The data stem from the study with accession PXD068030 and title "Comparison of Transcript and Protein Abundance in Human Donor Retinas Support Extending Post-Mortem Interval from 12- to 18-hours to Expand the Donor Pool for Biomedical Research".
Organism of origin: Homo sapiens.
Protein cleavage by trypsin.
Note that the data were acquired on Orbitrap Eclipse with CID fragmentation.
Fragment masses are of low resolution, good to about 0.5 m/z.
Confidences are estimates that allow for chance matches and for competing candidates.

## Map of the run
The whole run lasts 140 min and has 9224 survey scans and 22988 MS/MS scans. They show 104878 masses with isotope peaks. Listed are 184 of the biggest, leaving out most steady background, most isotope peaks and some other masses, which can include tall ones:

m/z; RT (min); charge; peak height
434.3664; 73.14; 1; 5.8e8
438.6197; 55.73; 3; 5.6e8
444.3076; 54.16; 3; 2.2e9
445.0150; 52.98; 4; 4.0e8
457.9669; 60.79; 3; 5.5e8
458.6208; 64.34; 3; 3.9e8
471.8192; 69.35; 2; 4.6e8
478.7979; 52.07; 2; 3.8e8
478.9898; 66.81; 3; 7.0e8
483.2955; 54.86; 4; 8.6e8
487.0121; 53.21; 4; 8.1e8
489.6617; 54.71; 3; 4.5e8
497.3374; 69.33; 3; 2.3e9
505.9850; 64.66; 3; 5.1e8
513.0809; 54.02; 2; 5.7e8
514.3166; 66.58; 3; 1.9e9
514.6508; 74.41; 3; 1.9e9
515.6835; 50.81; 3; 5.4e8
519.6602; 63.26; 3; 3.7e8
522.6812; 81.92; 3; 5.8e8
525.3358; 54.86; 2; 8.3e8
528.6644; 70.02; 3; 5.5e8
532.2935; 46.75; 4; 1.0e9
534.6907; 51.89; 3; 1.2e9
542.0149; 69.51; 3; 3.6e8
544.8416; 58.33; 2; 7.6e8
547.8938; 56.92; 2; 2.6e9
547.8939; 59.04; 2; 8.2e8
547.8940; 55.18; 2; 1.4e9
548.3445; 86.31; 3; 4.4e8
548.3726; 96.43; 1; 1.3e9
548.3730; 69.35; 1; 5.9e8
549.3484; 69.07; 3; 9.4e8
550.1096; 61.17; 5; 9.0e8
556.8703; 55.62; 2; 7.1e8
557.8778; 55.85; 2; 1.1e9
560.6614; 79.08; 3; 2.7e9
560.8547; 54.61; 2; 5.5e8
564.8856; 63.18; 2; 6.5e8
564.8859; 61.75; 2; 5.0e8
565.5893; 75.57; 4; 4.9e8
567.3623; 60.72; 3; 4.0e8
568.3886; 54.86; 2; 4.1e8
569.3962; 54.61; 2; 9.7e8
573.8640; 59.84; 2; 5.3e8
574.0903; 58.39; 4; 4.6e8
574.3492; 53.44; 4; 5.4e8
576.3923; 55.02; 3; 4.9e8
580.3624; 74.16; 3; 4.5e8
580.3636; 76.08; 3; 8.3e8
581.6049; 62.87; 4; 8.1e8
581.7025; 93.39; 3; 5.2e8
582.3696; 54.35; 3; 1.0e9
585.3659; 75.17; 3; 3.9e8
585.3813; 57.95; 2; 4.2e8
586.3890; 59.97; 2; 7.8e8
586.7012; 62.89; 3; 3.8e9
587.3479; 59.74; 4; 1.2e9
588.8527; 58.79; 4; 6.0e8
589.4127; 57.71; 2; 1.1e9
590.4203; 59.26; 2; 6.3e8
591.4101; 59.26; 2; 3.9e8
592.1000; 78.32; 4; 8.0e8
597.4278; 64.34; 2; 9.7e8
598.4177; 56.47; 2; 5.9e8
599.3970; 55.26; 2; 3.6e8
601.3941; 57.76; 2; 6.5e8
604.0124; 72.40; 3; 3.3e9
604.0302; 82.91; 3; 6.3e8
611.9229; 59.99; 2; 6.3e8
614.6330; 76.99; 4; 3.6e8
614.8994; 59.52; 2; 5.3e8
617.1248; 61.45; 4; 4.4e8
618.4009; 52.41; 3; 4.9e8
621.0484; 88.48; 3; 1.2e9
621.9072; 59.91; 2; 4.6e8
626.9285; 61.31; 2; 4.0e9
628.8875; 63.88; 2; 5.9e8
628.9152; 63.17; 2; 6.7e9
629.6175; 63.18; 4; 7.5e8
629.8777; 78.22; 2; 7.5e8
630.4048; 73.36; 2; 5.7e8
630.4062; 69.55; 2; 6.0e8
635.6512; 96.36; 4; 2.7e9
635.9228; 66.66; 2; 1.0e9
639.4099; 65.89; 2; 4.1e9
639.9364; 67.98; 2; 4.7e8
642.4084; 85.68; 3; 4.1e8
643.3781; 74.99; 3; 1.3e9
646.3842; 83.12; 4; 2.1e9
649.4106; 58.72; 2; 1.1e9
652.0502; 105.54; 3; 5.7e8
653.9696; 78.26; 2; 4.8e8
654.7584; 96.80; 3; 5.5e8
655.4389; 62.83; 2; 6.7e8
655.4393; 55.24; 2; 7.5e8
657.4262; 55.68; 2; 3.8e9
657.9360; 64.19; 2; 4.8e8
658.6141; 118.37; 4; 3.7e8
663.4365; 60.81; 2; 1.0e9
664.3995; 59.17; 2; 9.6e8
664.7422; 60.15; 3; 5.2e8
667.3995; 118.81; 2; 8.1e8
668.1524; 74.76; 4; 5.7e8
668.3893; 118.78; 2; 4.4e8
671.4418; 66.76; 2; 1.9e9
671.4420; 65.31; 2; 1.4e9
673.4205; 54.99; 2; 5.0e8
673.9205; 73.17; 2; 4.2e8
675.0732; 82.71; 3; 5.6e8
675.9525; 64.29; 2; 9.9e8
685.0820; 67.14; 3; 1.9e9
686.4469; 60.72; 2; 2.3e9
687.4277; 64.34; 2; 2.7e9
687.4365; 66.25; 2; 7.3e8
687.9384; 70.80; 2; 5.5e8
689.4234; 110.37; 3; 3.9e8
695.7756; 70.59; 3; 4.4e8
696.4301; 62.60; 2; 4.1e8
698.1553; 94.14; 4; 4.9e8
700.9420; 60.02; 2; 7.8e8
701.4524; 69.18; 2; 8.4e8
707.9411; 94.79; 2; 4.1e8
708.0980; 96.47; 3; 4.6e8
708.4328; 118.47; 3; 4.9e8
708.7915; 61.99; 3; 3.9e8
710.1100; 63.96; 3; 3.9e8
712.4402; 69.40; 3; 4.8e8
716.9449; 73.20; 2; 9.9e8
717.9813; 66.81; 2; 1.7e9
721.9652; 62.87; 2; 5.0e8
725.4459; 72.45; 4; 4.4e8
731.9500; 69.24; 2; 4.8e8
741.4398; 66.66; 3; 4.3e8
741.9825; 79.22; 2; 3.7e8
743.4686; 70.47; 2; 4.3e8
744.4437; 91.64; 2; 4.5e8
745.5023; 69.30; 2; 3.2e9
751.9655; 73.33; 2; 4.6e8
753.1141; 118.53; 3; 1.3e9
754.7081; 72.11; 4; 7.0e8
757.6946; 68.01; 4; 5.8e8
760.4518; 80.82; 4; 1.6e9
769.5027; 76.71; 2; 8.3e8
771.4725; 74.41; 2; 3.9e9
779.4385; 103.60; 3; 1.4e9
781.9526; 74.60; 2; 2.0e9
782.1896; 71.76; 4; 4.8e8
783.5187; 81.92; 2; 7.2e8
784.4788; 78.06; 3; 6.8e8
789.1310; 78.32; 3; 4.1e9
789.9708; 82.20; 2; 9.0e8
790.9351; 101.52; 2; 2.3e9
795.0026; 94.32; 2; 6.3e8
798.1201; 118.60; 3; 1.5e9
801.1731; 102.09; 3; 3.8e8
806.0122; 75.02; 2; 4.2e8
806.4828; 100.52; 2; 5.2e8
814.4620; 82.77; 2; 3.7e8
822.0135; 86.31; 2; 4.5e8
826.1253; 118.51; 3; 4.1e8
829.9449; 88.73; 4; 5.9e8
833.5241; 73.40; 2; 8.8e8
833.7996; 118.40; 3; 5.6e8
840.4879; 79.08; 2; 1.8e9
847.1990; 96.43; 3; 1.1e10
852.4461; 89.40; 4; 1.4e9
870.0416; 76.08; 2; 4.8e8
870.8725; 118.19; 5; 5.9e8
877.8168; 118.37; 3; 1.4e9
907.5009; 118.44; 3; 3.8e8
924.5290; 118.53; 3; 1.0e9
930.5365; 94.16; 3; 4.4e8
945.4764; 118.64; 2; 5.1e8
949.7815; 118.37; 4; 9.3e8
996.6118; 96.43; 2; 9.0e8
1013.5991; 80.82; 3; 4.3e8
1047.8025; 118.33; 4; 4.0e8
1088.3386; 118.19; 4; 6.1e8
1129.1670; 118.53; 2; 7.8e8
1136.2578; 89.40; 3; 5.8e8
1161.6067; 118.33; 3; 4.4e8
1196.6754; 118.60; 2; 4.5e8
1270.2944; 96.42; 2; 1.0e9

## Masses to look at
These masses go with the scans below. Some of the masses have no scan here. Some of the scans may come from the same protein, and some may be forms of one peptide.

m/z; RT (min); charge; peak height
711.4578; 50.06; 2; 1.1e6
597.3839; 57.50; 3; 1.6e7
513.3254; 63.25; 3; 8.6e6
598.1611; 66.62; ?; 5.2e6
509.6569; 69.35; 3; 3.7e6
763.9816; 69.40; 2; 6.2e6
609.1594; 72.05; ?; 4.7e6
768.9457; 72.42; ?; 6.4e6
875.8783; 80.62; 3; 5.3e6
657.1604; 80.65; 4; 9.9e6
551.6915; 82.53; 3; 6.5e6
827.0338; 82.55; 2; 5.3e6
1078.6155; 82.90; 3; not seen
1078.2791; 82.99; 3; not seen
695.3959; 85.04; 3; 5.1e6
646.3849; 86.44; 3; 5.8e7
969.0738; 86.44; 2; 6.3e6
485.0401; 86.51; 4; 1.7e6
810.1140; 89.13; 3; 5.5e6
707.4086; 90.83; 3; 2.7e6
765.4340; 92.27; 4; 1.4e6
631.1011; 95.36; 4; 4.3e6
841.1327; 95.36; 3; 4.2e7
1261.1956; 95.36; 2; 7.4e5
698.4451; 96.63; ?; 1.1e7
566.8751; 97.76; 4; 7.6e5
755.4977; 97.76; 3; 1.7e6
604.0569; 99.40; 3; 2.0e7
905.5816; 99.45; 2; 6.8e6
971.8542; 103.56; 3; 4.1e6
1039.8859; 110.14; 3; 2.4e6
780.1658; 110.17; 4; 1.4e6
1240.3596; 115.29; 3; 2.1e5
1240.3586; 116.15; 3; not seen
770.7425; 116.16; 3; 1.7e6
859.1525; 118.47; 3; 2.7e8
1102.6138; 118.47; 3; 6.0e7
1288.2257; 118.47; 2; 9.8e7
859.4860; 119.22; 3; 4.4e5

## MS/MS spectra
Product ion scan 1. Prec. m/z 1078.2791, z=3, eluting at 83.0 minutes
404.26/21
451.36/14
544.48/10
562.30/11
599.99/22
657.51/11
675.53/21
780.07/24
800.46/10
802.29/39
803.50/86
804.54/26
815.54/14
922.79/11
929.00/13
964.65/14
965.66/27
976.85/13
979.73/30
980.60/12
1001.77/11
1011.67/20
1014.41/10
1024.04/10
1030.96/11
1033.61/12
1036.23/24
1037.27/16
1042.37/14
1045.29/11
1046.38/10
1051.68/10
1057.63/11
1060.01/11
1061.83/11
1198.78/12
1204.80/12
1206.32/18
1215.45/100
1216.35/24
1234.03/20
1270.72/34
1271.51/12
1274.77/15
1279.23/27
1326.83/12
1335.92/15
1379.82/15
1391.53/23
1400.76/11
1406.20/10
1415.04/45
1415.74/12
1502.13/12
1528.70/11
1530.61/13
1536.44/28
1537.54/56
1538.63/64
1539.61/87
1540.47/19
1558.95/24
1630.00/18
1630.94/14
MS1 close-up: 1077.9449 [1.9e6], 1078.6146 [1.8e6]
Sequence: (+304.21)-VASIQPGGFLTNIAGTSDK(+304.21)WEK(+304.21) selected as M+1 (very high, 99%)
From: 17-beta-hydroxysteroid dehydrogenase type 2 (HSD17B2, P37059)
What each peak is: {"451.36": "y1", "1198.78": "y4", "599.99": "y4^2", "1400.76": "y6", "1558.95": "y8", "780.07": "y8^2", "1630.00": "y9", "815.54": "y9^2", "929.00": "y11^2", "979.73": "y12^2", "1036.23": "y13^2", "1215.45": "y17^2", "1279.23": "y18^2", "1335.92": "y19^2", "1415.04": "y21^2", "404.26": "b1", "562.30": "b3", "675.53": "b4", "803.50": "b5", "1274.77": "b10", "802.29": "b13^2", "1234.03": "b19^2", "1391.53": "b21^2", "657.51": "b4-H2O or y5^2", "1326.83": "b20^2 or y19-H2O^2", "804.54": "b5 M+1", "1630.94": "y9 M+1"}

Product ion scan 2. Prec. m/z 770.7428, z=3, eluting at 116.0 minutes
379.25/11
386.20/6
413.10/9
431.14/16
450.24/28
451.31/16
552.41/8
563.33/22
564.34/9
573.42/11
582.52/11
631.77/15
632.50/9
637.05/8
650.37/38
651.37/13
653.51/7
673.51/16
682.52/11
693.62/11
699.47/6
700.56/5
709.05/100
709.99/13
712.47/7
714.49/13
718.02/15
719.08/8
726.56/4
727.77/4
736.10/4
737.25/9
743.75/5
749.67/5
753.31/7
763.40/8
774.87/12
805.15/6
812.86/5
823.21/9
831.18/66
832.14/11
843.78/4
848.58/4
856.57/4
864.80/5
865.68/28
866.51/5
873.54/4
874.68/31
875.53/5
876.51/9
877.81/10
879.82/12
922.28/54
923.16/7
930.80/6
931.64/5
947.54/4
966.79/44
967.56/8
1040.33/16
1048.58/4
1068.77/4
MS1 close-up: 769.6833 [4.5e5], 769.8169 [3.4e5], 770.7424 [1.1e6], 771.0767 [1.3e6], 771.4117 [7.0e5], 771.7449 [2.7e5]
Sequence: (+304.21)-DGPSAGC(+57.02)TIVTALLSLAM(+15.99)GR (high, 90%)
From: Lon protease homolog, mitochondrial (LONP1, P36776)
What each peak is: {"379.25": "y3", "450.24": "y4", "563.33": "y5", "650.37": "y6", "763.40": "y7", "876.51": "y8", "947.54": "y9", "1048.58": "y10", "631.77": "b10^2", "682.52": "b11^2", "718.02": "b12^2", "774.87": "b13^2", "831.18": "b14^2", "874.68": "b15^2", "966.79": "b17^2", "1040.33": "b18^2", "1068.77": "b19^2", "714.49": "b5-H2O", "709.05": "b12-H2O^2", "865.68": "b15-H2O^2", "922.28": "b16-H2O^2", "564.34": "y5 M+1", "651.37": "y6 M+1"}

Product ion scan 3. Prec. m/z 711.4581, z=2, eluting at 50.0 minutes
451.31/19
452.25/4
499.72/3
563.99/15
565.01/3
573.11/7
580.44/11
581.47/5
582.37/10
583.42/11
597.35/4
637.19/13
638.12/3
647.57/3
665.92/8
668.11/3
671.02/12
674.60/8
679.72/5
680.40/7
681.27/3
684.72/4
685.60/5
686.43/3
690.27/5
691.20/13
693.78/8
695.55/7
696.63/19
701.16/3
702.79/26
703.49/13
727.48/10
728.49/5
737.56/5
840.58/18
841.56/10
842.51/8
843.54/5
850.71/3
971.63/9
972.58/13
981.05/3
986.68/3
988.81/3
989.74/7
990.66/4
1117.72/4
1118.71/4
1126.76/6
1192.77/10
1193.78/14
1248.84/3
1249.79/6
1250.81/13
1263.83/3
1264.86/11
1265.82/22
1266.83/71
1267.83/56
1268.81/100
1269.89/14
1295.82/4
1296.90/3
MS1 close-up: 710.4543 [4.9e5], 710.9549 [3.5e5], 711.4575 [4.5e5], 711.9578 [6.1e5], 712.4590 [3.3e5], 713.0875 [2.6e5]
Sequence: no reliable match

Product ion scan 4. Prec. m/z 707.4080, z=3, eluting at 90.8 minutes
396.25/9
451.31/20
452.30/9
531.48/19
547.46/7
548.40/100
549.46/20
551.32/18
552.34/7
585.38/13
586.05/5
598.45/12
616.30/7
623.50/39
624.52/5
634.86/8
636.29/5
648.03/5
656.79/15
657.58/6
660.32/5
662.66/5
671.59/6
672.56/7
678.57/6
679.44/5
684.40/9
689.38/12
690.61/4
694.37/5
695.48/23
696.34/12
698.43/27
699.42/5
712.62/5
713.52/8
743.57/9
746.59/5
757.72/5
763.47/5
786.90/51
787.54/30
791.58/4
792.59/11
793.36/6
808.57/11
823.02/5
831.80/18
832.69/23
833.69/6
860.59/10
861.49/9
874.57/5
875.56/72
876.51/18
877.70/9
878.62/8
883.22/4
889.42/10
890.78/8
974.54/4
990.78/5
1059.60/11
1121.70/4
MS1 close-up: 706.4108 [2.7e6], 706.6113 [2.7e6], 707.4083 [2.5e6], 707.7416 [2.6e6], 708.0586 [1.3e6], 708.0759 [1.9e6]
Sequence: (+304.21)-FPYYPSPGVLFPK(+304.21) (very high, 99%)
From: Heterochromatin protein 1-binding protein 3 (HP1BP3, Q5SSJ5)
What each peak is: {"451.31": "y1", "548.40": "y2", "695.48": "y3", "808.57": "y4", "623.50": "y9^2", "875.56": "b4", "1059.60": "b6", "656.79": "b9^2", "713.52": "b10^2", "791.58": "y4-NH3", "598.45": "b8-H2O^2", "684.40": "a3", "786.90": "b11^2 or y11^2", "696.34": "y3 M+1", "876.51": "b4 M+1"}

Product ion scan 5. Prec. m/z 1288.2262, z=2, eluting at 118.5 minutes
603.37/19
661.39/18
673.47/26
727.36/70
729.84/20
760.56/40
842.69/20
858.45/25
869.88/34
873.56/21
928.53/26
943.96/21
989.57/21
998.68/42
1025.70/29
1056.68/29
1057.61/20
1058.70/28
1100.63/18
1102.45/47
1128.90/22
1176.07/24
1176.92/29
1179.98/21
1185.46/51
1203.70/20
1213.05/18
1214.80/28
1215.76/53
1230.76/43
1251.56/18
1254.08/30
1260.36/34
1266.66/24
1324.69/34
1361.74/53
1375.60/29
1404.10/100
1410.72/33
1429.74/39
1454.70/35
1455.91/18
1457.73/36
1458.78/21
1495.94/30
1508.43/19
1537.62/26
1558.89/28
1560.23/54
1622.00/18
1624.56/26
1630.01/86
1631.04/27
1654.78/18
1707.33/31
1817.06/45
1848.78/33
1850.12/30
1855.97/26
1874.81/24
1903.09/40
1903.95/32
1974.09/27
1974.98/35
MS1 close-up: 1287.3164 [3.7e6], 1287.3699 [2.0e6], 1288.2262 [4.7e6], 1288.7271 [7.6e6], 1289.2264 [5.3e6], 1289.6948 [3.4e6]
Sequence: (+304.21)-ALLASWATQDSATLDALLAALR (very high, 99%)
From: Tumor necrosis factor receptor superfamily member 16 (NGFR, P08138)
What each peak is: {"727.36": "y7", "842.69": "y8", "1056.68": "y10", "1214.80": "y12", "1457.73": "y14", "1558.89": "y15", "1630.01": "y16", "1903.09": "y18", "1974.09": "y19", "673.47": "b4", "760.56": "b5", "1361.74": "b10", "1848.78": "b15", "928.53": "b6-H2O", "989.57": "a7", "1100.63": "b8-H2O or y21^2", "1057.61": "y10 M+1", "1458.78": "y14 M+1", "1631.04": "y16 M+1", "1903.95": "y18 M+1", "1974.98": "y19 M+1"}

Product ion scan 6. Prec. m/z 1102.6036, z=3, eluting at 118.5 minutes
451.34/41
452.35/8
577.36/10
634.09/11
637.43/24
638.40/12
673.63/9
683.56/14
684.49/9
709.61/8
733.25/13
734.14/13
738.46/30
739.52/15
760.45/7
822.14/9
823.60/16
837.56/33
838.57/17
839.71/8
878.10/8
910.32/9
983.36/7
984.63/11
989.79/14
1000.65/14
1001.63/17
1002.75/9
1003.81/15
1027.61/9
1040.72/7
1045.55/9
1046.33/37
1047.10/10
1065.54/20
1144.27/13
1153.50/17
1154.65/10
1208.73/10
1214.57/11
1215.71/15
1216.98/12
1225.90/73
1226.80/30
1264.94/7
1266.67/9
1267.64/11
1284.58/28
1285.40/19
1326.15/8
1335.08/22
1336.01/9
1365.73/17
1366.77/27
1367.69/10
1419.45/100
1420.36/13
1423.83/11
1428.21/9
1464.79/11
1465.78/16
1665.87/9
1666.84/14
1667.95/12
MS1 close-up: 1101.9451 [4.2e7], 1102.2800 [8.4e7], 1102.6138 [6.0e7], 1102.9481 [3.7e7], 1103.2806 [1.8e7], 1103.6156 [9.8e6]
Sequence: (+304.21)-YSPDC(+57.02)IIIVVSN(+0.98)PVDILTYVTWK(+304.21) selected as M+1 (high, 90%)
From: L-lactate dehydrogenase B chain (LDHB, P07195)
What each peak is: {"451.34": "y1", "637.43": "y2", "738.46": "y3", "837.56": "y4", "1000.65": "y5", "1419.45": "y22^2", "1040.72": "b6", "1266.67": "b8", "1365.73": "b9", "683.56": "b9^2", "1464.79": "b10", "1666.84": "b12", "989.79": "b15^2", "1046.33": "b16^2", "1366.77": "y21-H2O^2", "1144.27": "b18-H2O^2", "1225.90": "b19-H2O^2", "1153.50": "b7 or b18^2", "452.35": "y1 M+1", "638.40": "y2 M+1", "739.52": "y3 M+1", "838.57": "y4 M+1", "1667.95": "b12 M+1"}

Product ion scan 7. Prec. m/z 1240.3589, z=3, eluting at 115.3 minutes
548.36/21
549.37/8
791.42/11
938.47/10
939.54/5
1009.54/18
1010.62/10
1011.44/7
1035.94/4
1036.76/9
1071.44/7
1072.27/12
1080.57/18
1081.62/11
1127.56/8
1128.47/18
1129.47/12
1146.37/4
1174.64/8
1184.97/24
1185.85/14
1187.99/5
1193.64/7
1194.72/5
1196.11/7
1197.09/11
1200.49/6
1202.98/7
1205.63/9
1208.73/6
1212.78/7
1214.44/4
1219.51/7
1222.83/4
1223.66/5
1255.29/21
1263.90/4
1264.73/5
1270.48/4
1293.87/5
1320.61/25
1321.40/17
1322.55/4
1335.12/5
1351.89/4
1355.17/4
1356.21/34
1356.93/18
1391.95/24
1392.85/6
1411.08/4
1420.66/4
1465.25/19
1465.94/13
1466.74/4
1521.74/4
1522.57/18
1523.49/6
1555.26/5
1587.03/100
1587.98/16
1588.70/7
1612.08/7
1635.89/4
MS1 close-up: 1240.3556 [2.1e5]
Sequence: (+304.21)-SGEK(+304.21)PLLGGSLMEYAILSAIAAM(+15.99)NEPK(+304.21) (very high, 99%)
From: Heterochromatin protein 1-binding protein 3 (HP1BP3, Q5SSJ5)
What each peak is: {"548.36": "y2", "791.42": "y4", "938.47": "y5", "1009.54": "y6", "1080.57": "y7", "1264.73": "y9", "1036.76": "y16^2", "1355.17": "y23^2", "1635.89": "y25^2", "1128.47": "b16^2", "1263.90": "b19^2", "1320.61": "b20^2", "1356.21": "b21^2", "1465.25": "b23^2", "1521.74": "b24^2", "1127.56": "y18-H2O^2", "549.37": "y2 M+1", "939.54": "y5 M+1", "1081.62": "y7 M+1"}

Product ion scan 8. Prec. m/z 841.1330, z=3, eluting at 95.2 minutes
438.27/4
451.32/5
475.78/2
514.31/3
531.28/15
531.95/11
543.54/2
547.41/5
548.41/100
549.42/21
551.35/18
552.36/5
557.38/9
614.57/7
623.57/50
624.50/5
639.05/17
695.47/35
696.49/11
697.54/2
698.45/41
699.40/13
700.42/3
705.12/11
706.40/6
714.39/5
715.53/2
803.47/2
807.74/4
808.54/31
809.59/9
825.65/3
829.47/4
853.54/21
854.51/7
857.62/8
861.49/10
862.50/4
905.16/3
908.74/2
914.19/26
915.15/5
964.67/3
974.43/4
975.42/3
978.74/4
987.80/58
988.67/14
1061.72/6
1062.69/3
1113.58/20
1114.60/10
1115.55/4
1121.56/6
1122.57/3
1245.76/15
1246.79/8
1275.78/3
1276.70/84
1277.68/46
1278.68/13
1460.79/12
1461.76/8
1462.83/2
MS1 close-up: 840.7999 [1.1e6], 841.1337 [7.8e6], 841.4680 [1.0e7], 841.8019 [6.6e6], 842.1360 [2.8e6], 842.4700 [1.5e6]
Compared with scan 4, the neutral mass is about 401.18 Da heavier. Recurring here: that scan's y1, y2, y3, y4 and y9^2. Shifted by that mass, divided by the ion's charge: scan 4's b4 to 1276.70 (b7 here), b6 to 1460.79 (b9 here), b9^2 to 857.62 (b12^2 here), b10^2 to 914.19 (b13^2 here).
Sequence: (+304.21)-QLC(+57.02)FPYYPSPGVLFPK(+304.21) (very high, 99%)
From: Heterochromatin protein 1-binding protein 3 (HP1BP3, Q5SSJ5)
What each peak is: {"451.32": "y1", "548.41": "y2", "695.47": "y3", "808.54": "y4", "964.67": "y6", "1061.72": "y7", "1245.76": "y9", "623.57": "y9^2", "705.12": "y10^2", "908.74": "y13^2", "706.40": "b3", "853.54": "b4", "1113.58": "b6", "557.38": "b6^2", "1276.70": "b7", "639.05": "b7^2", "1460.79": "b9", "857.62": "b12^2", "914.19": "b13^2", "987.80": "b14^2", "905.16": "b13-H2O^2", "978.74": "b14-H2O^2", "531.28": "y7^2 or y2-NH3", "549.42": "y2 M+1", "696.49": "y3 M+1", "809.59": "y4 M+1", "854.51": "b4 M+1", "1062.69": "y7 M+1", "1114.60": "b6 M+1", "1246.79": "y9 M+1", "1277.68": "b7 M+1", "1461.76": "b9 M+1"}

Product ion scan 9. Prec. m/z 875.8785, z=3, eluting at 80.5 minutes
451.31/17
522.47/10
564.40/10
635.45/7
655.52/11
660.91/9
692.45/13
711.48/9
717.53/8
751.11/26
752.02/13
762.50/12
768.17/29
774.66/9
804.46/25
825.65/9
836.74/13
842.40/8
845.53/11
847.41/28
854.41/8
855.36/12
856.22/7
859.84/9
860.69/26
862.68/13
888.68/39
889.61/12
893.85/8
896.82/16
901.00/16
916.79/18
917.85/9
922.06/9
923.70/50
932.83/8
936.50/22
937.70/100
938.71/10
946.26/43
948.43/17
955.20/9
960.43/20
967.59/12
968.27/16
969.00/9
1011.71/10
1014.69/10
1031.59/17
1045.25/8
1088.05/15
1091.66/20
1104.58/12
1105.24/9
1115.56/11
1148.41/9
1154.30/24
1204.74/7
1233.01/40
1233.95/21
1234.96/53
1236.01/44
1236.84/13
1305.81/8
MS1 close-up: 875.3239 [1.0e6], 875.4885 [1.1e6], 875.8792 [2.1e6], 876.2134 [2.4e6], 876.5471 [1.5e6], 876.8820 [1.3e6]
Sequence: (+304.21)-LSVLQMDITK(+304.21)PVQIK(+304.21) (very high, 99%)
From: 17-beta-hydroxysteroid dehydrogenase type 2 (HSD17B2, P37059)
What each peak is: {"451.31": "y1", "564.40": "y2", "692.45": "y3", "888.68": "y5", "711.48": "y7^2", "768.17": "y8^2", "825.65": "y9^2", "955.20": "y11^2", "1011.71": "y12^2", "1104.58": "y14^2", "717.53": "b4", "845.53": "b5", "1091.66": "b7", "1204.74": "b8", "1305.81": "b9", "967.59": "b12^2", "1031.59": "b13^2", "946.26": "y11-H2O^2", "860.69": "b10-H2O^2", "889.61": "y5 M+1"}

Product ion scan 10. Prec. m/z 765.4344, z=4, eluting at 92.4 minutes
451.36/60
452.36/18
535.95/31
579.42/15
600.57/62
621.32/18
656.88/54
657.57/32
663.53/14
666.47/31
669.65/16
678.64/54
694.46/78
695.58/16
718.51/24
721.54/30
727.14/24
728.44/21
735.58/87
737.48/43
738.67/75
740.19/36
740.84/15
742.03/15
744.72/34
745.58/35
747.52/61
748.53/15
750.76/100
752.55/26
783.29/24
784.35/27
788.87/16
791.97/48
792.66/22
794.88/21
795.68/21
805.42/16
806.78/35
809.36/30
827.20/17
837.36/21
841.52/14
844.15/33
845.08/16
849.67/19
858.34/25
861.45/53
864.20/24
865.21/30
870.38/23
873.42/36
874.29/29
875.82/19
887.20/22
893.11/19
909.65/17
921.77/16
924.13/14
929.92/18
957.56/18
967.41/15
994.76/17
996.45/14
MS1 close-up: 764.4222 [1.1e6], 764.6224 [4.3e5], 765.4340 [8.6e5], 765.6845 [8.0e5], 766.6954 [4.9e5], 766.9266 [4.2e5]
Sequence: (+304.21)-FLYTQLELYLNNK(+304.21)DDQK(+304.21) selected as M+1 (very high, 99%)
From: Double-stranded RNA-specific editase 1 (ADARB1, P78563)
What each peak is: {"451.36": "y1", "579.42": "y2", "694.46": "y3", "809.36": "y4", "791.97": "y8^2", "873.42": "y9^2", "994.76": "y11^2", "728.44": "b3", "957.56": "b5", "656.88": "b8^2", "738.67": "b9^2", "794.88": "b10^2", "695.58": "y3 M+1"}

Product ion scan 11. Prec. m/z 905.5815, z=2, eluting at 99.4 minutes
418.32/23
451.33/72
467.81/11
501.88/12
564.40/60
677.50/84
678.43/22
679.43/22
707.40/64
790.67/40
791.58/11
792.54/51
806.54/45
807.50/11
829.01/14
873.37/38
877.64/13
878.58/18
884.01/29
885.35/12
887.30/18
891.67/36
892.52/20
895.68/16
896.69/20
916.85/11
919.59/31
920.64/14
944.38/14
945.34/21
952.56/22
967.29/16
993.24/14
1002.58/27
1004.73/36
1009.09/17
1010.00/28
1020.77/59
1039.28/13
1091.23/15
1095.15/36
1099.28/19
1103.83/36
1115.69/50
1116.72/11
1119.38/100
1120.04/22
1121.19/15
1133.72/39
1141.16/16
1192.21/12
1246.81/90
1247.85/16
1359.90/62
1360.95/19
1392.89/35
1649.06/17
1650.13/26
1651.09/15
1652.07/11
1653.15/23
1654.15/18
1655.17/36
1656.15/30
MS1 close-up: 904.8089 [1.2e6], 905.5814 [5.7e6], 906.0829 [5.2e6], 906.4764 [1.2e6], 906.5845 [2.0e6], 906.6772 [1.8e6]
Sequence: (+304.21)-LSSDVLTLLIK(+304.21) (very high, 99%)
From: Lon protease homolog, mitochondrial (LONP1, P36776)
What each peak is: {"451.33": "y1", "677.50": "y3", "790.67": "y4", "891.67": "y5", "1004.73": "y6", "1103.83": "y7", "1392.89": "y10", "418.32": "b1", "707.40": "b4", "806.54": "b5", "919.59": "b6", "1020.77": "b7", "1133.72": "b8", "1246.81": "b9", "1359.90": "b10", "1002.58": "b7-H2O", "1115.69": "b8-H2O", "679.43": "a4", "564.40": "y2 or a3", "896.69": "parent-H2O^2", "678.43": "y3 M+1", "791.58": "y4 M+1", "807.50": "b5 M+1", "892.52": "y5 M+1", "920.64": "b6 M+1", "1116.72": "b8-H2O M+1", "1247.85": "b9 M+1", "1360.95": "b10 M+1"}

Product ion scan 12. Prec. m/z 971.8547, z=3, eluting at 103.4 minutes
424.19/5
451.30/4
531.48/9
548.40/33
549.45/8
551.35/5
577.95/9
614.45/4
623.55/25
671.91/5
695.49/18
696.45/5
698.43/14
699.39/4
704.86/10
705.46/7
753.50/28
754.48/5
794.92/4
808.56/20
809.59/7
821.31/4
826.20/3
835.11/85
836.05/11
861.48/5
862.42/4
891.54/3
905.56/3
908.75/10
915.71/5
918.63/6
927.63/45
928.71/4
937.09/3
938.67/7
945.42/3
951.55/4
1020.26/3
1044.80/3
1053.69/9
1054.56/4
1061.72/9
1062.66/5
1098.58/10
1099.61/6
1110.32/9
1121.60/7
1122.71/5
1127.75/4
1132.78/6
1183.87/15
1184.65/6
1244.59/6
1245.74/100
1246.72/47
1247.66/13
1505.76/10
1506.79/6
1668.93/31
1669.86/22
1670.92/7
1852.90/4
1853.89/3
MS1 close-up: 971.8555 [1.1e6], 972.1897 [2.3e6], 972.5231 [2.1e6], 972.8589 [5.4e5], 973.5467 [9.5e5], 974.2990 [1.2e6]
Compared with scan 8, this peptide measures about 392.17 Da heavier. Recurring here: scan 8's y1, y2, y3, y4, y7, y9, y10^2 and y13^2. Moved by the same mass, divided by the ion's charge: that scan's b3 to 1098.58 (b7 here), b6 to 1505.76 (b10 here), b6^2 to 753.50 (b10^2 here), b9 to 1852.90 (b13 here), b12^2 to 1053.69 (b16^2 here).
Sequence: (+304.21)-SGTFQLC(+57.02)FPYYPSPGVLFPK(+304.21) (very high, 99%)
From: Heterochromatin protein 1-binding protein 3 (HP1BP3, Q5SSJ5)
What each peak is: {"451.30": "y1", "548.40": "y2", "695.49": "y3", "808.56": "y4", "1061.72": "y7", "531.48": "y7^2", "1245.74": "y9", "704.86": "y10^2", "1668.93": "y12", "908.75": "y13^2", "938.67": "b6", "1098.58": "b7", "1505.76": "b10", "753.50": "b10^2", "1852.90": "b13", "1053.69": "b16^2", "1110.32": "b17^2", "1183.87": "b18^2", "623.55": "y9^2 or b8^2", "835.11": "y12^2 or b11^2", "549.45": "y2 M+1", "696.45": "y3 M+1", "809.59": "y4 M+1", "1062.66": "y7 M+1", "1099.61": "b7 M+1", "1246.72": "y9 M+1", "1506.79": "b10 M+1", "1669.86": "y12 M+1", "1853.89": "b13 M+1"}

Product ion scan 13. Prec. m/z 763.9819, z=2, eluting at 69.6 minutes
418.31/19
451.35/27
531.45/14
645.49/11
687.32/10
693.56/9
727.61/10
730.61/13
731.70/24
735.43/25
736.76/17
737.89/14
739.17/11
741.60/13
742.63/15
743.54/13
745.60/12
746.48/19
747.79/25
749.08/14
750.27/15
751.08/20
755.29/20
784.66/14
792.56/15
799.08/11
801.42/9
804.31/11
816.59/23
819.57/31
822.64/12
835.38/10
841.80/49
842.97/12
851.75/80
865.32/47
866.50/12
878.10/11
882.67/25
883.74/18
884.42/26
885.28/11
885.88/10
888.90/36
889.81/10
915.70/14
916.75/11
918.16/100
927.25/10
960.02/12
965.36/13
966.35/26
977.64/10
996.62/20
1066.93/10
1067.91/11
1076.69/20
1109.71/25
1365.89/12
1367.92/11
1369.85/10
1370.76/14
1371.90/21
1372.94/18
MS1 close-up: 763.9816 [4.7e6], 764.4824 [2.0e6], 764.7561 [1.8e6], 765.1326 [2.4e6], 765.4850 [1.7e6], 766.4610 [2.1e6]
Sequence: (+304.21)-ILNFGQVK(+304.21) (very high, 98%)
From: Phosphatidylserine decarboxylase proenzyme, mitochondrial (PISD, Q9UG56)
What each peak is: {"451.35": "y1", "735.43": "y4", "882.67": "y5", "996.62": "y6", "1109.71": "y7", "418.31": "b1", "531.45": "b2", "645.49": "b3", "792.56": "b4", "977.64": "b6", "1076.69": "b7", "755.29": "parent-H2O^2", "883.74": "y5 M+1"}

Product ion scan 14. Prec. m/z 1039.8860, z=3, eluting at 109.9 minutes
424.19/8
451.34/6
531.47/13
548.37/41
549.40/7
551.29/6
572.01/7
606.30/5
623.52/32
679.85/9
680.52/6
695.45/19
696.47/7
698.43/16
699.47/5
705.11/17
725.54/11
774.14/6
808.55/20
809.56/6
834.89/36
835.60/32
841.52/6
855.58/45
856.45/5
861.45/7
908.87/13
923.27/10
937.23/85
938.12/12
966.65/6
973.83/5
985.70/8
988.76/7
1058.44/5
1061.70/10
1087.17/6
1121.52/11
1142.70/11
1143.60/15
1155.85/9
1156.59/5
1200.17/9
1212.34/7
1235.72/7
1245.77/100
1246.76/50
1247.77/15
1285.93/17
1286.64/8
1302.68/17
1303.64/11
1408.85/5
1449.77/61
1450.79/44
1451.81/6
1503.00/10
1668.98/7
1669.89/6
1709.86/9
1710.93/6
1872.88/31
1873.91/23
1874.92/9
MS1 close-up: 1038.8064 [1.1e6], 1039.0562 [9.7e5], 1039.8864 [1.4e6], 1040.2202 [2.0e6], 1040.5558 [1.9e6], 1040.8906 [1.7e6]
Against scan 12, the neutral mass is about 204.09 Da heavier. The peaks in common include that scan's y3, y4, y7, y7^2, y9, y10^2, y12 and y13^2. Moved by the same mass, divided by the ion's charge: scan 12's b6 to 1142.70 (b8 here), b7 to 1302.68 (b9 here), b10 to 1709.86 (b12 here), b10^2 to 855.58 (b12^2 here), b16^2 to 1155.85 (b18^2 here).
Sequence: (+304.21)-GFSGTFQLC(+57.02)FPYYPSPGVLFPK(+304.21) (high, 90%)
From: Heterochromatin protein 1-binding protein 3 (HP1BP3, Q5SSJ5)
What each peak is: {"451.34": "y1", "548.37": "y2", "695.45": "y3", "808.55": "y4", "1061.70": "y7", "531.47": "y7^2", "1245.77": "y9", "623.52": "y9^2", "1408.85": "y10", "705.11": "y10^2", "1668.98": "y12", "834.89": "y12^2", "908.87": "y13^2", "988.76": "y14^2", "1142.70": "b8", "1302.68": "b9", "1449.77": "b10", "725.54": "b10^2", "774.14": "b11^2", "1709.86": "b12", "855.58": "b12^2", "1872.88": "b13", "937.23": "b13^2", "985.70": "b14^2", "1155.85": "b18^2", "1212.34": "b19^2", "1285.93": "b20^2", "549.40": "y2 M+1", "696.47": "y3 M+1", "809.56": "y4 M+1", "1246.76": "y9 M+1", "1303.64": "b9 M+1", "1450.79": "b10 M+1", "1669.89": "y12 M+1", "1710.93": "b12 M+1", "1873.91": "b13 M+1"}

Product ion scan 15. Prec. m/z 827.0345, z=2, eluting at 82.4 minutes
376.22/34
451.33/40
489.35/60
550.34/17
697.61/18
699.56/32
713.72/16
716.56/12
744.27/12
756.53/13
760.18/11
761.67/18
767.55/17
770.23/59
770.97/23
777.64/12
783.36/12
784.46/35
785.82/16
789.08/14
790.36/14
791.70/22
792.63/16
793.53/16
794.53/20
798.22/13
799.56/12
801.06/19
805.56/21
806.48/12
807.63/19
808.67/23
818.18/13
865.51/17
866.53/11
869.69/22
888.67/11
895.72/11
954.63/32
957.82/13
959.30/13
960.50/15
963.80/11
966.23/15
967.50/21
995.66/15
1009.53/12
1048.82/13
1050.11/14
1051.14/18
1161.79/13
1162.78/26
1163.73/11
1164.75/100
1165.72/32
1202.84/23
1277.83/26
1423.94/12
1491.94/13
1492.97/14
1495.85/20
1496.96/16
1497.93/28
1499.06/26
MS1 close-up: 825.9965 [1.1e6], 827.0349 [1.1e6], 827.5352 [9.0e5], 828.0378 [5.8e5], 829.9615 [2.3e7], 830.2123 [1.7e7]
Sequence: (+304.21)-ALPIGISFVK(+304.21) (very high, 99%)
From: WD repeat-containing protein 17 (WDR17, Q8IZU2)
What each peak is: {"451.33": "y1", "550.34": "y2", "697.61": "y3", "784.46": "y4", "954.63": "y6", "1164.75": "y8", "1277.83": "y9", "376.22": "b1", "489.35": "b2", "699.56": "b4", "756.53": "b5", "869.69": "b6", "1202.84": "b9", "818.18": "parent-H2O^2", "1165.72": "y8 M+1"}

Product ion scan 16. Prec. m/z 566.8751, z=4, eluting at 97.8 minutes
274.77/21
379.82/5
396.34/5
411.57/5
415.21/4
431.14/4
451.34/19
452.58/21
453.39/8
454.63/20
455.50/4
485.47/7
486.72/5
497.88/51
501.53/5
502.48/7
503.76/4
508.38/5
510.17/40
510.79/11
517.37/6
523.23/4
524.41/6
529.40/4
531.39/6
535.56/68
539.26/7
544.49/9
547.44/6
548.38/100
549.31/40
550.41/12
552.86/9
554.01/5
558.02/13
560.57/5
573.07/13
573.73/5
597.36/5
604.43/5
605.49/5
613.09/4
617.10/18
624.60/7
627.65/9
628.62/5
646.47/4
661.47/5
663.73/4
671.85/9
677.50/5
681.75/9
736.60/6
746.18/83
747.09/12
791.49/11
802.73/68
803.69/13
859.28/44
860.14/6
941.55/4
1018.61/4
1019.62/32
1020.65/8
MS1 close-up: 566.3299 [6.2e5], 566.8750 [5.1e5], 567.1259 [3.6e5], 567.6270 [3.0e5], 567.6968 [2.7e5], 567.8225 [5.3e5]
Sequence: (+304.21)-K(+304.21)GIVLLEELLPK(+304.21) (very high, 99%)
From: Mitochondrial fission 1 protein (FIS1, Q9Y3D6)
What each peak is: {"451.34": "y1", "548.38": "y2", "274.77": "y2^2", "661.47": "y3", "452.58": "y5^2", "454.63": "b3^2", "617.10": "b6^2", "681.75": "b7^2", "746.18": "b8^2", "802.73": "b9^2", "859.28": "b10^2", "531.39": "y2-NH3", "549.31": "y2 M+1"}

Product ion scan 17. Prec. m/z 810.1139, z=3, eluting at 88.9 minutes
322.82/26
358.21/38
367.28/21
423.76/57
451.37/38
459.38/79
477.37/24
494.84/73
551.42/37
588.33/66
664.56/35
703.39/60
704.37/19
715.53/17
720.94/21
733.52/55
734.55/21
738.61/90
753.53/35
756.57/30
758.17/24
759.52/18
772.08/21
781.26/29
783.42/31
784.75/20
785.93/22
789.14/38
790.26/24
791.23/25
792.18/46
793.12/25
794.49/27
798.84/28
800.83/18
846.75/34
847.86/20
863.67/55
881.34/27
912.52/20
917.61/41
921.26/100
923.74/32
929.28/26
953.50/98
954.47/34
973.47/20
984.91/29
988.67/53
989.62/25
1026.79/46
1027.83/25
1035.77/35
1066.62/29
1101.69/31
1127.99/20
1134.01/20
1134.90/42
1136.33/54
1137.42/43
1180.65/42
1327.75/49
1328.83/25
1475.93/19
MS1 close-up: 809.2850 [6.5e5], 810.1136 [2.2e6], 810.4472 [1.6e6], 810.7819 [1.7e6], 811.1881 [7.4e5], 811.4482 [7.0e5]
Sequence: (+304.21)-AAQSALAAIFNLHLDQTPSR (very high, 99%)
From: Double-stranded RNA-specific editase 1 (ADARB1, P78563)
What each peak is: {"588.33": "y5", "703.39": "y6", "953.50": "y8", "477.37": "y8^2", "1066.62": "y9", "1180.65": "y10", "1327.75": "y11", "664.56": "y11^2", "720.94": "y12^2", "756.57": "y13^2", "792.18": "y14^2", "733.52": "b5", "367.28": "b5^2", "917.61": "b7", "988.67": "b8", "1101.69": "b9", "1475.93": "b12", "738.61": "b12^2", "863.67": "b14^2", "921.26": "b15^2", "984.91": "b16^2", "1035.77": "b17^2", "1127.99": "b19^2", "715.53": "b5-H2O", "1026.79": "b17-H2O^2 or y19^2", "704.37": "y6 M+1", "734.55": "b5 M+1", "954.47": "y8 M+1", "989.62": "b8 M+1", "1328.83": "y11 M+1"}

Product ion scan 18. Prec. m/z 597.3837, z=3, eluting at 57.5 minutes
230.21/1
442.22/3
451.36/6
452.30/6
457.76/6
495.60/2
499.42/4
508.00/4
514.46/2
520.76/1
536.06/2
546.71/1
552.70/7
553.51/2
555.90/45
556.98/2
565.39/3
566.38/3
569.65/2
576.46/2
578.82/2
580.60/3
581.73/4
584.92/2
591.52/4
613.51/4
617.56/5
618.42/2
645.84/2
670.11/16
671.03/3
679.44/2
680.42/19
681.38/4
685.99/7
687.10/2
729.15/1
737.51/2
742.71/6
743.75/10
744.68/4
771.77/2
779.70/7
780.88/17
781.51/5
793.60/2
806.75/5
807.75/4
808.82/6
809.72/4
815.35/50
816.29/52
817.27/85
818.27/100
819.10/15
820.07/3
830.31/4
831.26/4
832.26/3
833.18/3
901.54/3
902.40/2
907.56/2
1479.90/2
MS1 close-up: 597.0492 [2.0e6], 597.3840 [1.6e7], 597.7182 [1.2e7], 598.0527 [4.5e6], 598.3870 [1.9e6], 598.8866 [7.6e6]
Sequence: (+304.21)-IFNK(+304.21)VEK(+304.21) (moderate, 80%)
From: tRNA (cytosine(72)-C(5))-methyltransferase NSUN6 (NSUN6, Q8TEA1), if the peptide is right
What each peak is: {"451.36": "y1", "613.51": "y5^2", "565.39": "b2", "670.11": "b6^2", "555.90": "y4^2 or b4^2", "591.52": "parent-H2O^3"}

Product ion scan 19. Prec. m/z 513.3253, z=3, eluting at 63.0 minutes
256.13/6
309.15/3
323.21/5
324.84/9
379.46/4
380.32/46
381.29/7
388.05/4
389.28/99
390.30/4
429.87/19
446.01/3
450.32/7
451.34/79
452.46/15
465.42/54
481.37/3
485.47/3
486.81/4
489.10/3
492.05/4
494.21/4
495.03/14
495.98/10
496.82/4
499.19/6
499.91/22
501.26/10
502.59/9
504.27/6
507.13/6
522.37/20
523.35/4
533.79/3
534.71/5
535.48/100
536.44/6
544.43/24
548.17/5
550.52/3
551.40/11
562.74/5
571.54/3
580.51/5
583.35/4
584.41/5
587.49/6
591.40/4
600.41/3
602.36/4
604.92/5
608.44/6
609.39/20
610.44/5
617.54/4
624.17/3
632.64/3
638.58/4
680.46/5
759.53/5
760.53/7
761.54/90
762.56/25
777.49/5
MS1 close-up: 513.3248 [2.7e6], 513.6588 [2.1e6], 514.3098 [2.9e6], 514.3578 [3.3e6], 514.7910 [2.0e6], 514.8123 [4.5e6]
Sequence: (+304.21)-FVPLPASAK(+304.21) (very high, 99%)
From: Tapasin (TAPBP, O15533)
What each peak is: {"451.34": "y1", "522.37": "y2", "609.39": "y3", "680.46": "y4", "777.49": "y5", "389.28": "y5^2", "551.40": "b2", "324.84": "b3^2", "761.54": "b4", "429.87": "b5^2", "465.42": "b6^2", "591.40": "y3-H2O", "380.32": "y5-H2O^2", "499.91": "b7-H2O^2", "535.48": "b8-H2O^2", "452.46": "y1 M+1", "610.44": "y3 M+1", "762.56": "b4 M+1"}

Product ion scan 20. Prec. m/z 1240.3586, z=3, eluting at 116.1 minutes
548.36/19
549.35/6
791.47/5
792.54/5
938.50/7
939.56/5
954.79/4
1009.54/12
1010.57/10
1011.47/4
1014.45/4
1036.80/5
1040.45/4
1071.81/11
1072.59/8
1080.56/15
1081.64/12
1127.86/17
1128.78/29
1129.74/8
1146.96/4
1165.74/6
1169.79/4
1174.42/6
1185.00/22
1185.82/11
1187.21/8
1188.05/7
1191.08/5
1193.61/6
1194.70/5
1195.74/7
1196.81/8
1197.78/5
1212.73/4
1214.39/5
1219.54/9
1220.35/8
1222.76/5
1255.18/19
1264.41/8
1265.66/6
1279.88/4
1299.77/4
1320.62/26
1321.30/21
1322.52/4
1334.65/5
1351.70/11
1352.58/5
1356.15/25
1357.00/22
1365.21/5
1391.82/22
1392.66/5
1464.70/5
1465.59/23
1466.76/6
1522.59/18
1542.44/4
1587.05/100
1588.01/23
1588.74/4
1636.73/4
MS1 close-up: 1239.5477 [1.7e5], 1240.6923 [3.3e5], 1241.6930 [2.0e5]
Same precursor as scan 7. Shared peaks include that scan's b20^2, b21^2, y2, y4, y5, y6 and y7.
Sequence: (+304.21)-SGEK(+304.21)PLLGGSLMEYAILSAIAAM(+15.99)NEPK(+304.21) (very high, 99%)
From: Heterochromatin protein 1-binding protein 3 (HP1BP3, Q5SSJ5)
What each peak is: {"548.36": "y2", "791.47": "y4", "938.50": "y5", "1009.54": "y6", "1080.56": "y7", "1351.70": "y10", "1071.81": "b15^2", "1320.62": "b20^2", "1356.15": "b21^2", "1334.65": "y10-NH3", "1255.18": "b19-NH3^2 or b19-H2O^2", "549.35": "y2 M+1", "939.56": "y5 M+1", "1081.64": "y7 M+1", "1352.58": "y10 M+1"}

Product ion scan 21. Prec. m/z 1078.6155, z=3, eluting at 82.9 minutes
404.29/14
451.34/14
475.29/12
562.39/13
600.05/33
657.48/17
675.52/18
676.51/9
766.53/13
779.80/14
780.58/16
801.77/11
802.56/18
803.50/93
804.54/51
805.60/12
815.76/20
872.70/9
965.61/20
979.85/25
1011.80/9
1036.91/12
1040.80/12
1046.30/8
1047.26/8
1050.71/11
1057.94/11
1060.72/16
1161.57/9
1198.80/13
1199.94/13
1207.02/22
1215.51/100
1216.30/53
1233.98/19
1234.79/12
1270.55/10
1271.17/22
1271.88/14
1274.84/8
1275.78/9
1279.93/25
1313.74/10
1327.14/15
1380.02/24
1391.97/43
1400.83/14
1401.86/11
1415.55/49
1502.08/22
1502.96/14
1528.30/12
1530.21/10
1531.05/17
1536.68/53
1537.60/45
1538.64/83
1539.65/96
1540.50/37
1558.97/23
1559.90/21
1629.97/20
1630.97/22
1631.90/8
Sequence: (+304.21)-VASIQPGGFLTN(+0.98)IAGTSDK(+304.21)WEK(+304.21) selected as M+1 (low, 45%); (+304.21)-VASIQPGGFLTNIAGTSDK(+304.21)WEK(+304.21) selected as M+2 (low, 45%)
A deamidated peptide is hard to tell from a heavier isotope of the unmodified one.
From: 17-beta-hydroxysteroid dehydrogenase type 2 (HSD17B2, P37059)
What each peak is (first sequence): {"451.34": "y1", "766.53": "y3", "1198.80": "y4", "600.05": "y4^2", "1313.74": "y5", "1400.83": "y6", "1502.08": "y7", "1558.97": "y8", "1629.97": "y9", "815.76": "y9^2", "1036.91": "y13^2", "1215.51": "y17^2", "1279.93": "y18^2", "1380.02": "y20^2", "1415.55": "y21^2", "404.29": "b1", "475.29": "b2", "562.39": "b3", "675.52": "b4", "803.50": "b5", "1161.57": "b9", "1274.84": "b10", "802.56": "b13^2", "1391.97": "b21^2", "657.48": "b4-H2O or y5^2", "1327.14": "b20^2 or y19-H2O^2", "676.51": "b4 M+1", "804.54": "b5 M+1", "1199.94": "y4 M+1", "1401.86": "y6 M+1", "1502.96": "y7 M+1", "1559.90": "y8 M+1", "1630.97": "y9 M+1"}

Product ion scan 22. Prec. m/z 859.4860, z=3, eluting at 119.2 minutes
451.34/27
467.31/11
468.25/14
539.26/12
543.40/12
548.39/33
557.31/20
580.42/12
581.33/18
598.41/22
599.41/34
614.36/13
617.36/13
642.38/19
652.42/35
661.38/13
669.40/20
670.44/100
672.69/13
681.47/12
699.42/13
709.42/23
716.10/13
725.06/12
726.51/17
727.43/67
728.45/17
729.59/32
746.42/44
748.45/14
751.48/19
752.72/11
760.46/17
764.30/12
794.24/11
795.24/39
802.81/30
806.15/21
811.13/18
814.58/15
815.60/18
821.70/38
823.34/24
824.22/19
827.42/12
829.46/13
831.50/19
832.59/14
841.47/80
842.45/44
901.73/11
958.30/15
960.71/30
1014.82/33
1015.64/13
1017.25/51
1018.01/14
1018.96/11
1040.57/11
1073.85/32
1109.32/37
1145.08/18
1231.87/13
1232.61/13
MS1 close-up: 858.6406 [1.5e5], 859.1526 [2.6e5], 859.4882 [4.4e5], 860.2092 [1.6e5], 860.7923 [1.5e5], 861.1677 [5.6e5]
Sequence: (+304.21)-ALLASWATQDSATLDALLAALR selected as M+1 (high, 90%)
From: Tumor necrosis factor receptor superfamily member 16 (NGFR, P08138)
What each peak is: {"543.40": "y5", "727.43": "y7", "729.59": "y14^2", "815.60": "y16^2", "725.06": "b11^2", "811.13": "b13^2", "960.71": "b16^2", "1017.25": "b17^2", "1073.85": "b18^2", "1109.32": "b19^2", "709.42": "y7-H2O", "751.48": "b12-H2O^2", "760.46": "b5 or b12^2", "728.45": "y7 M+1"}

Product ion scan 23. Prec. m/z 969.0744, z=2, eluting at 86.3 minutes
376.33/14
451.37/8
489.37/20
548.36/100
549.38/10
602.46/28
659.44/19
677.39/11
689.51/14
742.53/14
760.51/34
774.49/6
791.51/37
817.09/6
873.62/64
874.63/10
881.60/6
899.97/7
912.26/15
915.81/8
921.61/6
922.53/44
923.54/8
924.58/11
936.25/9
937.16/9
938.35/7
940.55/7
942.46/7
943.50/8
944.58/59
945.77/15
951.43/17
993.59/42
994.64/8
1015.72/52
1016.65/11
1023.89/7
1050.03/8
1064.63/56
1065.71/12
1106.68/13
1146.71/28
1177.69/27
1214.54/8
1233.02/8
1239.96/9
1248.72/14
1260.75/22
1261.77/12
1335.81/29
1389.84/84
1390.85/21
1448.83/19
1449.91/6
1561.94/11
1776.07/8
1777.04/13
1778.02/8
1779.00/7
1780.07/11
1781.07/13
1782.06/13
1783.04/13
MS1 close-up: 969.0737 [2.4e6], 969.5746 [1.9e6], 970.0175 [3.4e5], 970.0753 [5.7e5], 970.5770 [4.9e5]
Sequence: (+304.21)-AILSAIAAMNEPK(+304.21) (very high, 99%)
From: Heterochromatin protein 1-binding protein 3 (HP1BP3, Q5SSJ5)
What each peak is: {"451.37": "y1", "548.36": "y2", "677.39": "y3", "791.51": "y4", "922.53": "y5", "993.59": "y6", "1064.63": "y7", "1177.69": "y8", "1248.72": "y9", "1335.81": "y10", "1448.83": "y11", "1561.94": "y12", "376.33": "b1", "489.37": "b2", "602.46": "b3", "689.51": "b4", "760.51": "b5", "873.62": "b6", "944.58": "b7", "1015.72": "b8", "1146.71": "b9", "1260.75": "b10", "1389.84": "b11", "774.49": "y4-NH3", "742.53": "b5-H2O", "659.44": "y3-H2O or y10-H2O^2", "549.38": "y2 M+1", "874.63": "b6 M+1", "923.54": "y5 M+1", "945.77": "b7 M+1", "994.64": "y6 M+1", "1016.65": "b8 M+1", "1065.71": "y7 M+1", "1261.77": "b10 M+1", "1390.85": "b11 M+1", "1449.91": "y11 M+1"}

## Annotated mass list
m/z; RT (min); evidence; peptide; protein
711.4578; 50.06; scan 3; unassigned; -
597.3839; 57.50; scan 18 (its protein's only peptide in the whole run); (+304.21)-IFNK(+304.21)VEK(+304.21) (uncertain); NSUN6, if the peptide is right (rests on one peptide)
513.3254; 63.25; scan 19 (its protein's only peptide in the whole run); (+304.21)-FVPLPASAK(+304.21); TAPBP (rests on one peptide)
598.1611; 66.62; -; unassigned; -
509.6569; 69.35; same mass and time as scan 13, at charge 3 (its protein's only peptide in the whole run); (+304.21)-ILNFGQVK(+304.21); PISD (rests on one peptide)
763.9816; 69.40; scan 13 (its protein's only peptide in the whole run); (+304.21)-ILNFGQVK(+304.21); PISD (rests on one peptide)
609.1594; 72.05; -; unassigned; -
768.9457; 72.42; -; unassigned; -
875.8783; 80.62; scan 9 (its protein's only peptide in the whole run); (+304.21)-LSVLQMDITK(+304.21)PVQIK(+304.21); HSD17B2 (rests on one peptide)
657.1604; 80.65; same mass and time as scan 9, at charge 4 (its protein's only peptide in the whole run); (+304.21)-LSVLQMDITK(+304.21)PVQIK(+304.21); HSD17B2 (rests on one peptide)
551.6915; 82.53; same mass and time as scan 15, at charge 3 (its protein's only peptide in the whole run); (+304.21)-ALPIGISFVK(+304.21); WDR17 (rests on one peptide)
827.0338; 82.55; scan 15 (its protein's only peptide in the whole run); (+304.21)-ALPIGISFVK(+304.21); WDR17 (rests on one peptide)
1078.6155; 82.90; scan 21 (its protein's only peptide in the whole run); (+304.21)-VASIQPGGFLTN(+0.98)IAGTSDK(+304.21)WEK(+304.21) selected as M+1 (uncertain); HSD17B2 (rests on one peptide)
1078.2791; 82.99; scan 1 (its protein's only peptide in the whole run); (+304.21)-VASIQPGGFLTNIAGTSDK(+304.21)WEK(+304.21) selected as M+1; HSD17B2 (rests on one peptide)
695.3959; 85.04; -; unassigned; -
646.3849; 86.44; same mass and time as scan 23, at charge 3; (+304.21)-AILSAIAAMNEPK(+304.21); HP1BP3
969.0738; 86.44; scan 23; (+304.21)-AILSAIAAMNEPK(+304.21); HP1BP3
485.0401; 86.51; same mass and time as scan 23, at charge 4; (+304.21)-AILSAIAAMNEPK(+304.21); HP1BP3
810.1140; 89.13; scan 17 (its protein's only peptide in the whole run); (+304.21)-AAQSALAAIFNLHLDQTPSR; ADARB1 (rests on one peptide)
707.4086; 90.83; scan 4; (+304.21)-FPYYPSPGVLFPK(+304.21); HP1BP3
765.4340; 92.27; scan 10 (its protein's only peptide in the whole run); (+304.21)-FLYTQLELYLNNK(+304.21)DDQK(+304.21) selected as M+1; ADARB1 (rests on one peptide)
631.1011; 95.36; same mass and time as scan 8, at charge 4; (+304.21)-QLC(+57.02)FPYYPSPGVLFPK(+304.21); HP1BP3
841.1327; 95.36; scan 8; (+304.21)-QLC(+57.02)FPYYPSPGVLFPK(+304.21); HP1BP3
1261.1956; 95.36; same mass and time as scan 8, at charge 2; (+304.21)-QLC(+57.02)FPYYPSPGVLFPK(+304.21); HP1BP3
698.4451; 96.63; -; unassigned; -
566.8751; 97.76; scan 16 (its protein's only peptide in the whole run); (+304.21)-K(+304.21)GIVLLEELLPK(+304.21); FIS1 (rests on one peptide)
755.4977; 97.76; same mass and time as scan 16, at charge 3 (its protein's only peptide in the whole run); (+304.21)-K(+304.21)GIVLLEELLPK(+304.21); FIS1 (rests on one peptide)
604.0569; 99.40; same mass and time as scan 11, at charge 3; (+304.21)-LSSDVLTLLIK(+304.21); LONP1
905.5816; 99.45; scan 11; (+304.21)-LSSDVLTLLIK(+304.21); LONP1
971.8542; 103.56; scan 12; (+304.21)-SGTFQLC(+57.02)FPYYPSPGVLFPK(+304.21); HP1BP3
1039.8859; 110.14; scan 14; (+304.21)-GFSGTFQLC(+57.02)FPYYPSPGVLFPK(+304.21); HP1BP3
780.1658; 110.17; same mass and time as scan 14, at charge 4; (+304.21)-GFSGTFQLC(+57.02)FPYYPSPGVLFPK(+304.21); HP1BP3
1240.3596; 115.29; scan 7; (+304.21)-SGEK(+304.21)PLLGGSLMEYAILSAIAAM(+15.99)NEPK(+304.21); HP1BP3
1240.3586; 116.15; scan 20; (+304.21)-SGEK(+304.21)PLLGGSLMEYAILSAIAAM(+15.99)NEPK(+304.21); HP1BP3
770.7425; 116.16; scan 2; (+304.21)-DGPSAGC(+57.02)TIVTALLSLAM(+15.99)GR; LONP1
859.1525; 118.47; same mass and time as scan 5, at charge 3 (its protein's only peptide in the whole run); (+304.21)-ALLASWATQDSATLDALLAALR; NGFR (rests on one peptide)
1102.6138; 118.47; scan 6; (+304.21)-YSPDC(+57.02)IIIVVSN(+0.98)PVDILTYVTWK(+304.21) selected as M+1; LDHB
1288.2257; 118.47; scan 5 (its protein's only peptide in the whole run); (+304.21)-ALLASWATQDSATLDALLAALR; NGFR (rests on one peptide)
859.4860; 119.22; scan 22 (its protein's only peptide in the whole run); (+304.21)-ALLASWATQDSATLDALLAALR selected as M+1; NGFR (rests on one peptide)

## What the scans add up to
- Scans 1, 9 and 21: 2 peptides of 17-beta-hydroxysteroid dehydrogenase type 2 (HSD17B2, P37059). These scans cover residues 132-146 and 257-278 of its 387 residues.
- Scans 2 and 11: 2 peptides of Lon protease homolog, mitochondrial (LONP1, P36776). These scans cover residues 691-701 and 852-871 of its 959 residues.
- Scans 4, 7, 8, 12, 14, 20 and 23: 6 peptides of Heterochromatin protein 1-binding protein 3 (HP1BP3, Q5SSJ5). These scans cover residues 331-357 and 404-425 of its 553 residues.
- Scans 10 and 17: 2 peptides of Double-stranded RNA-specific editase 1 (ADARB1, P78563). These scans cover residues 288-307 and 406-422 of its 741 residues.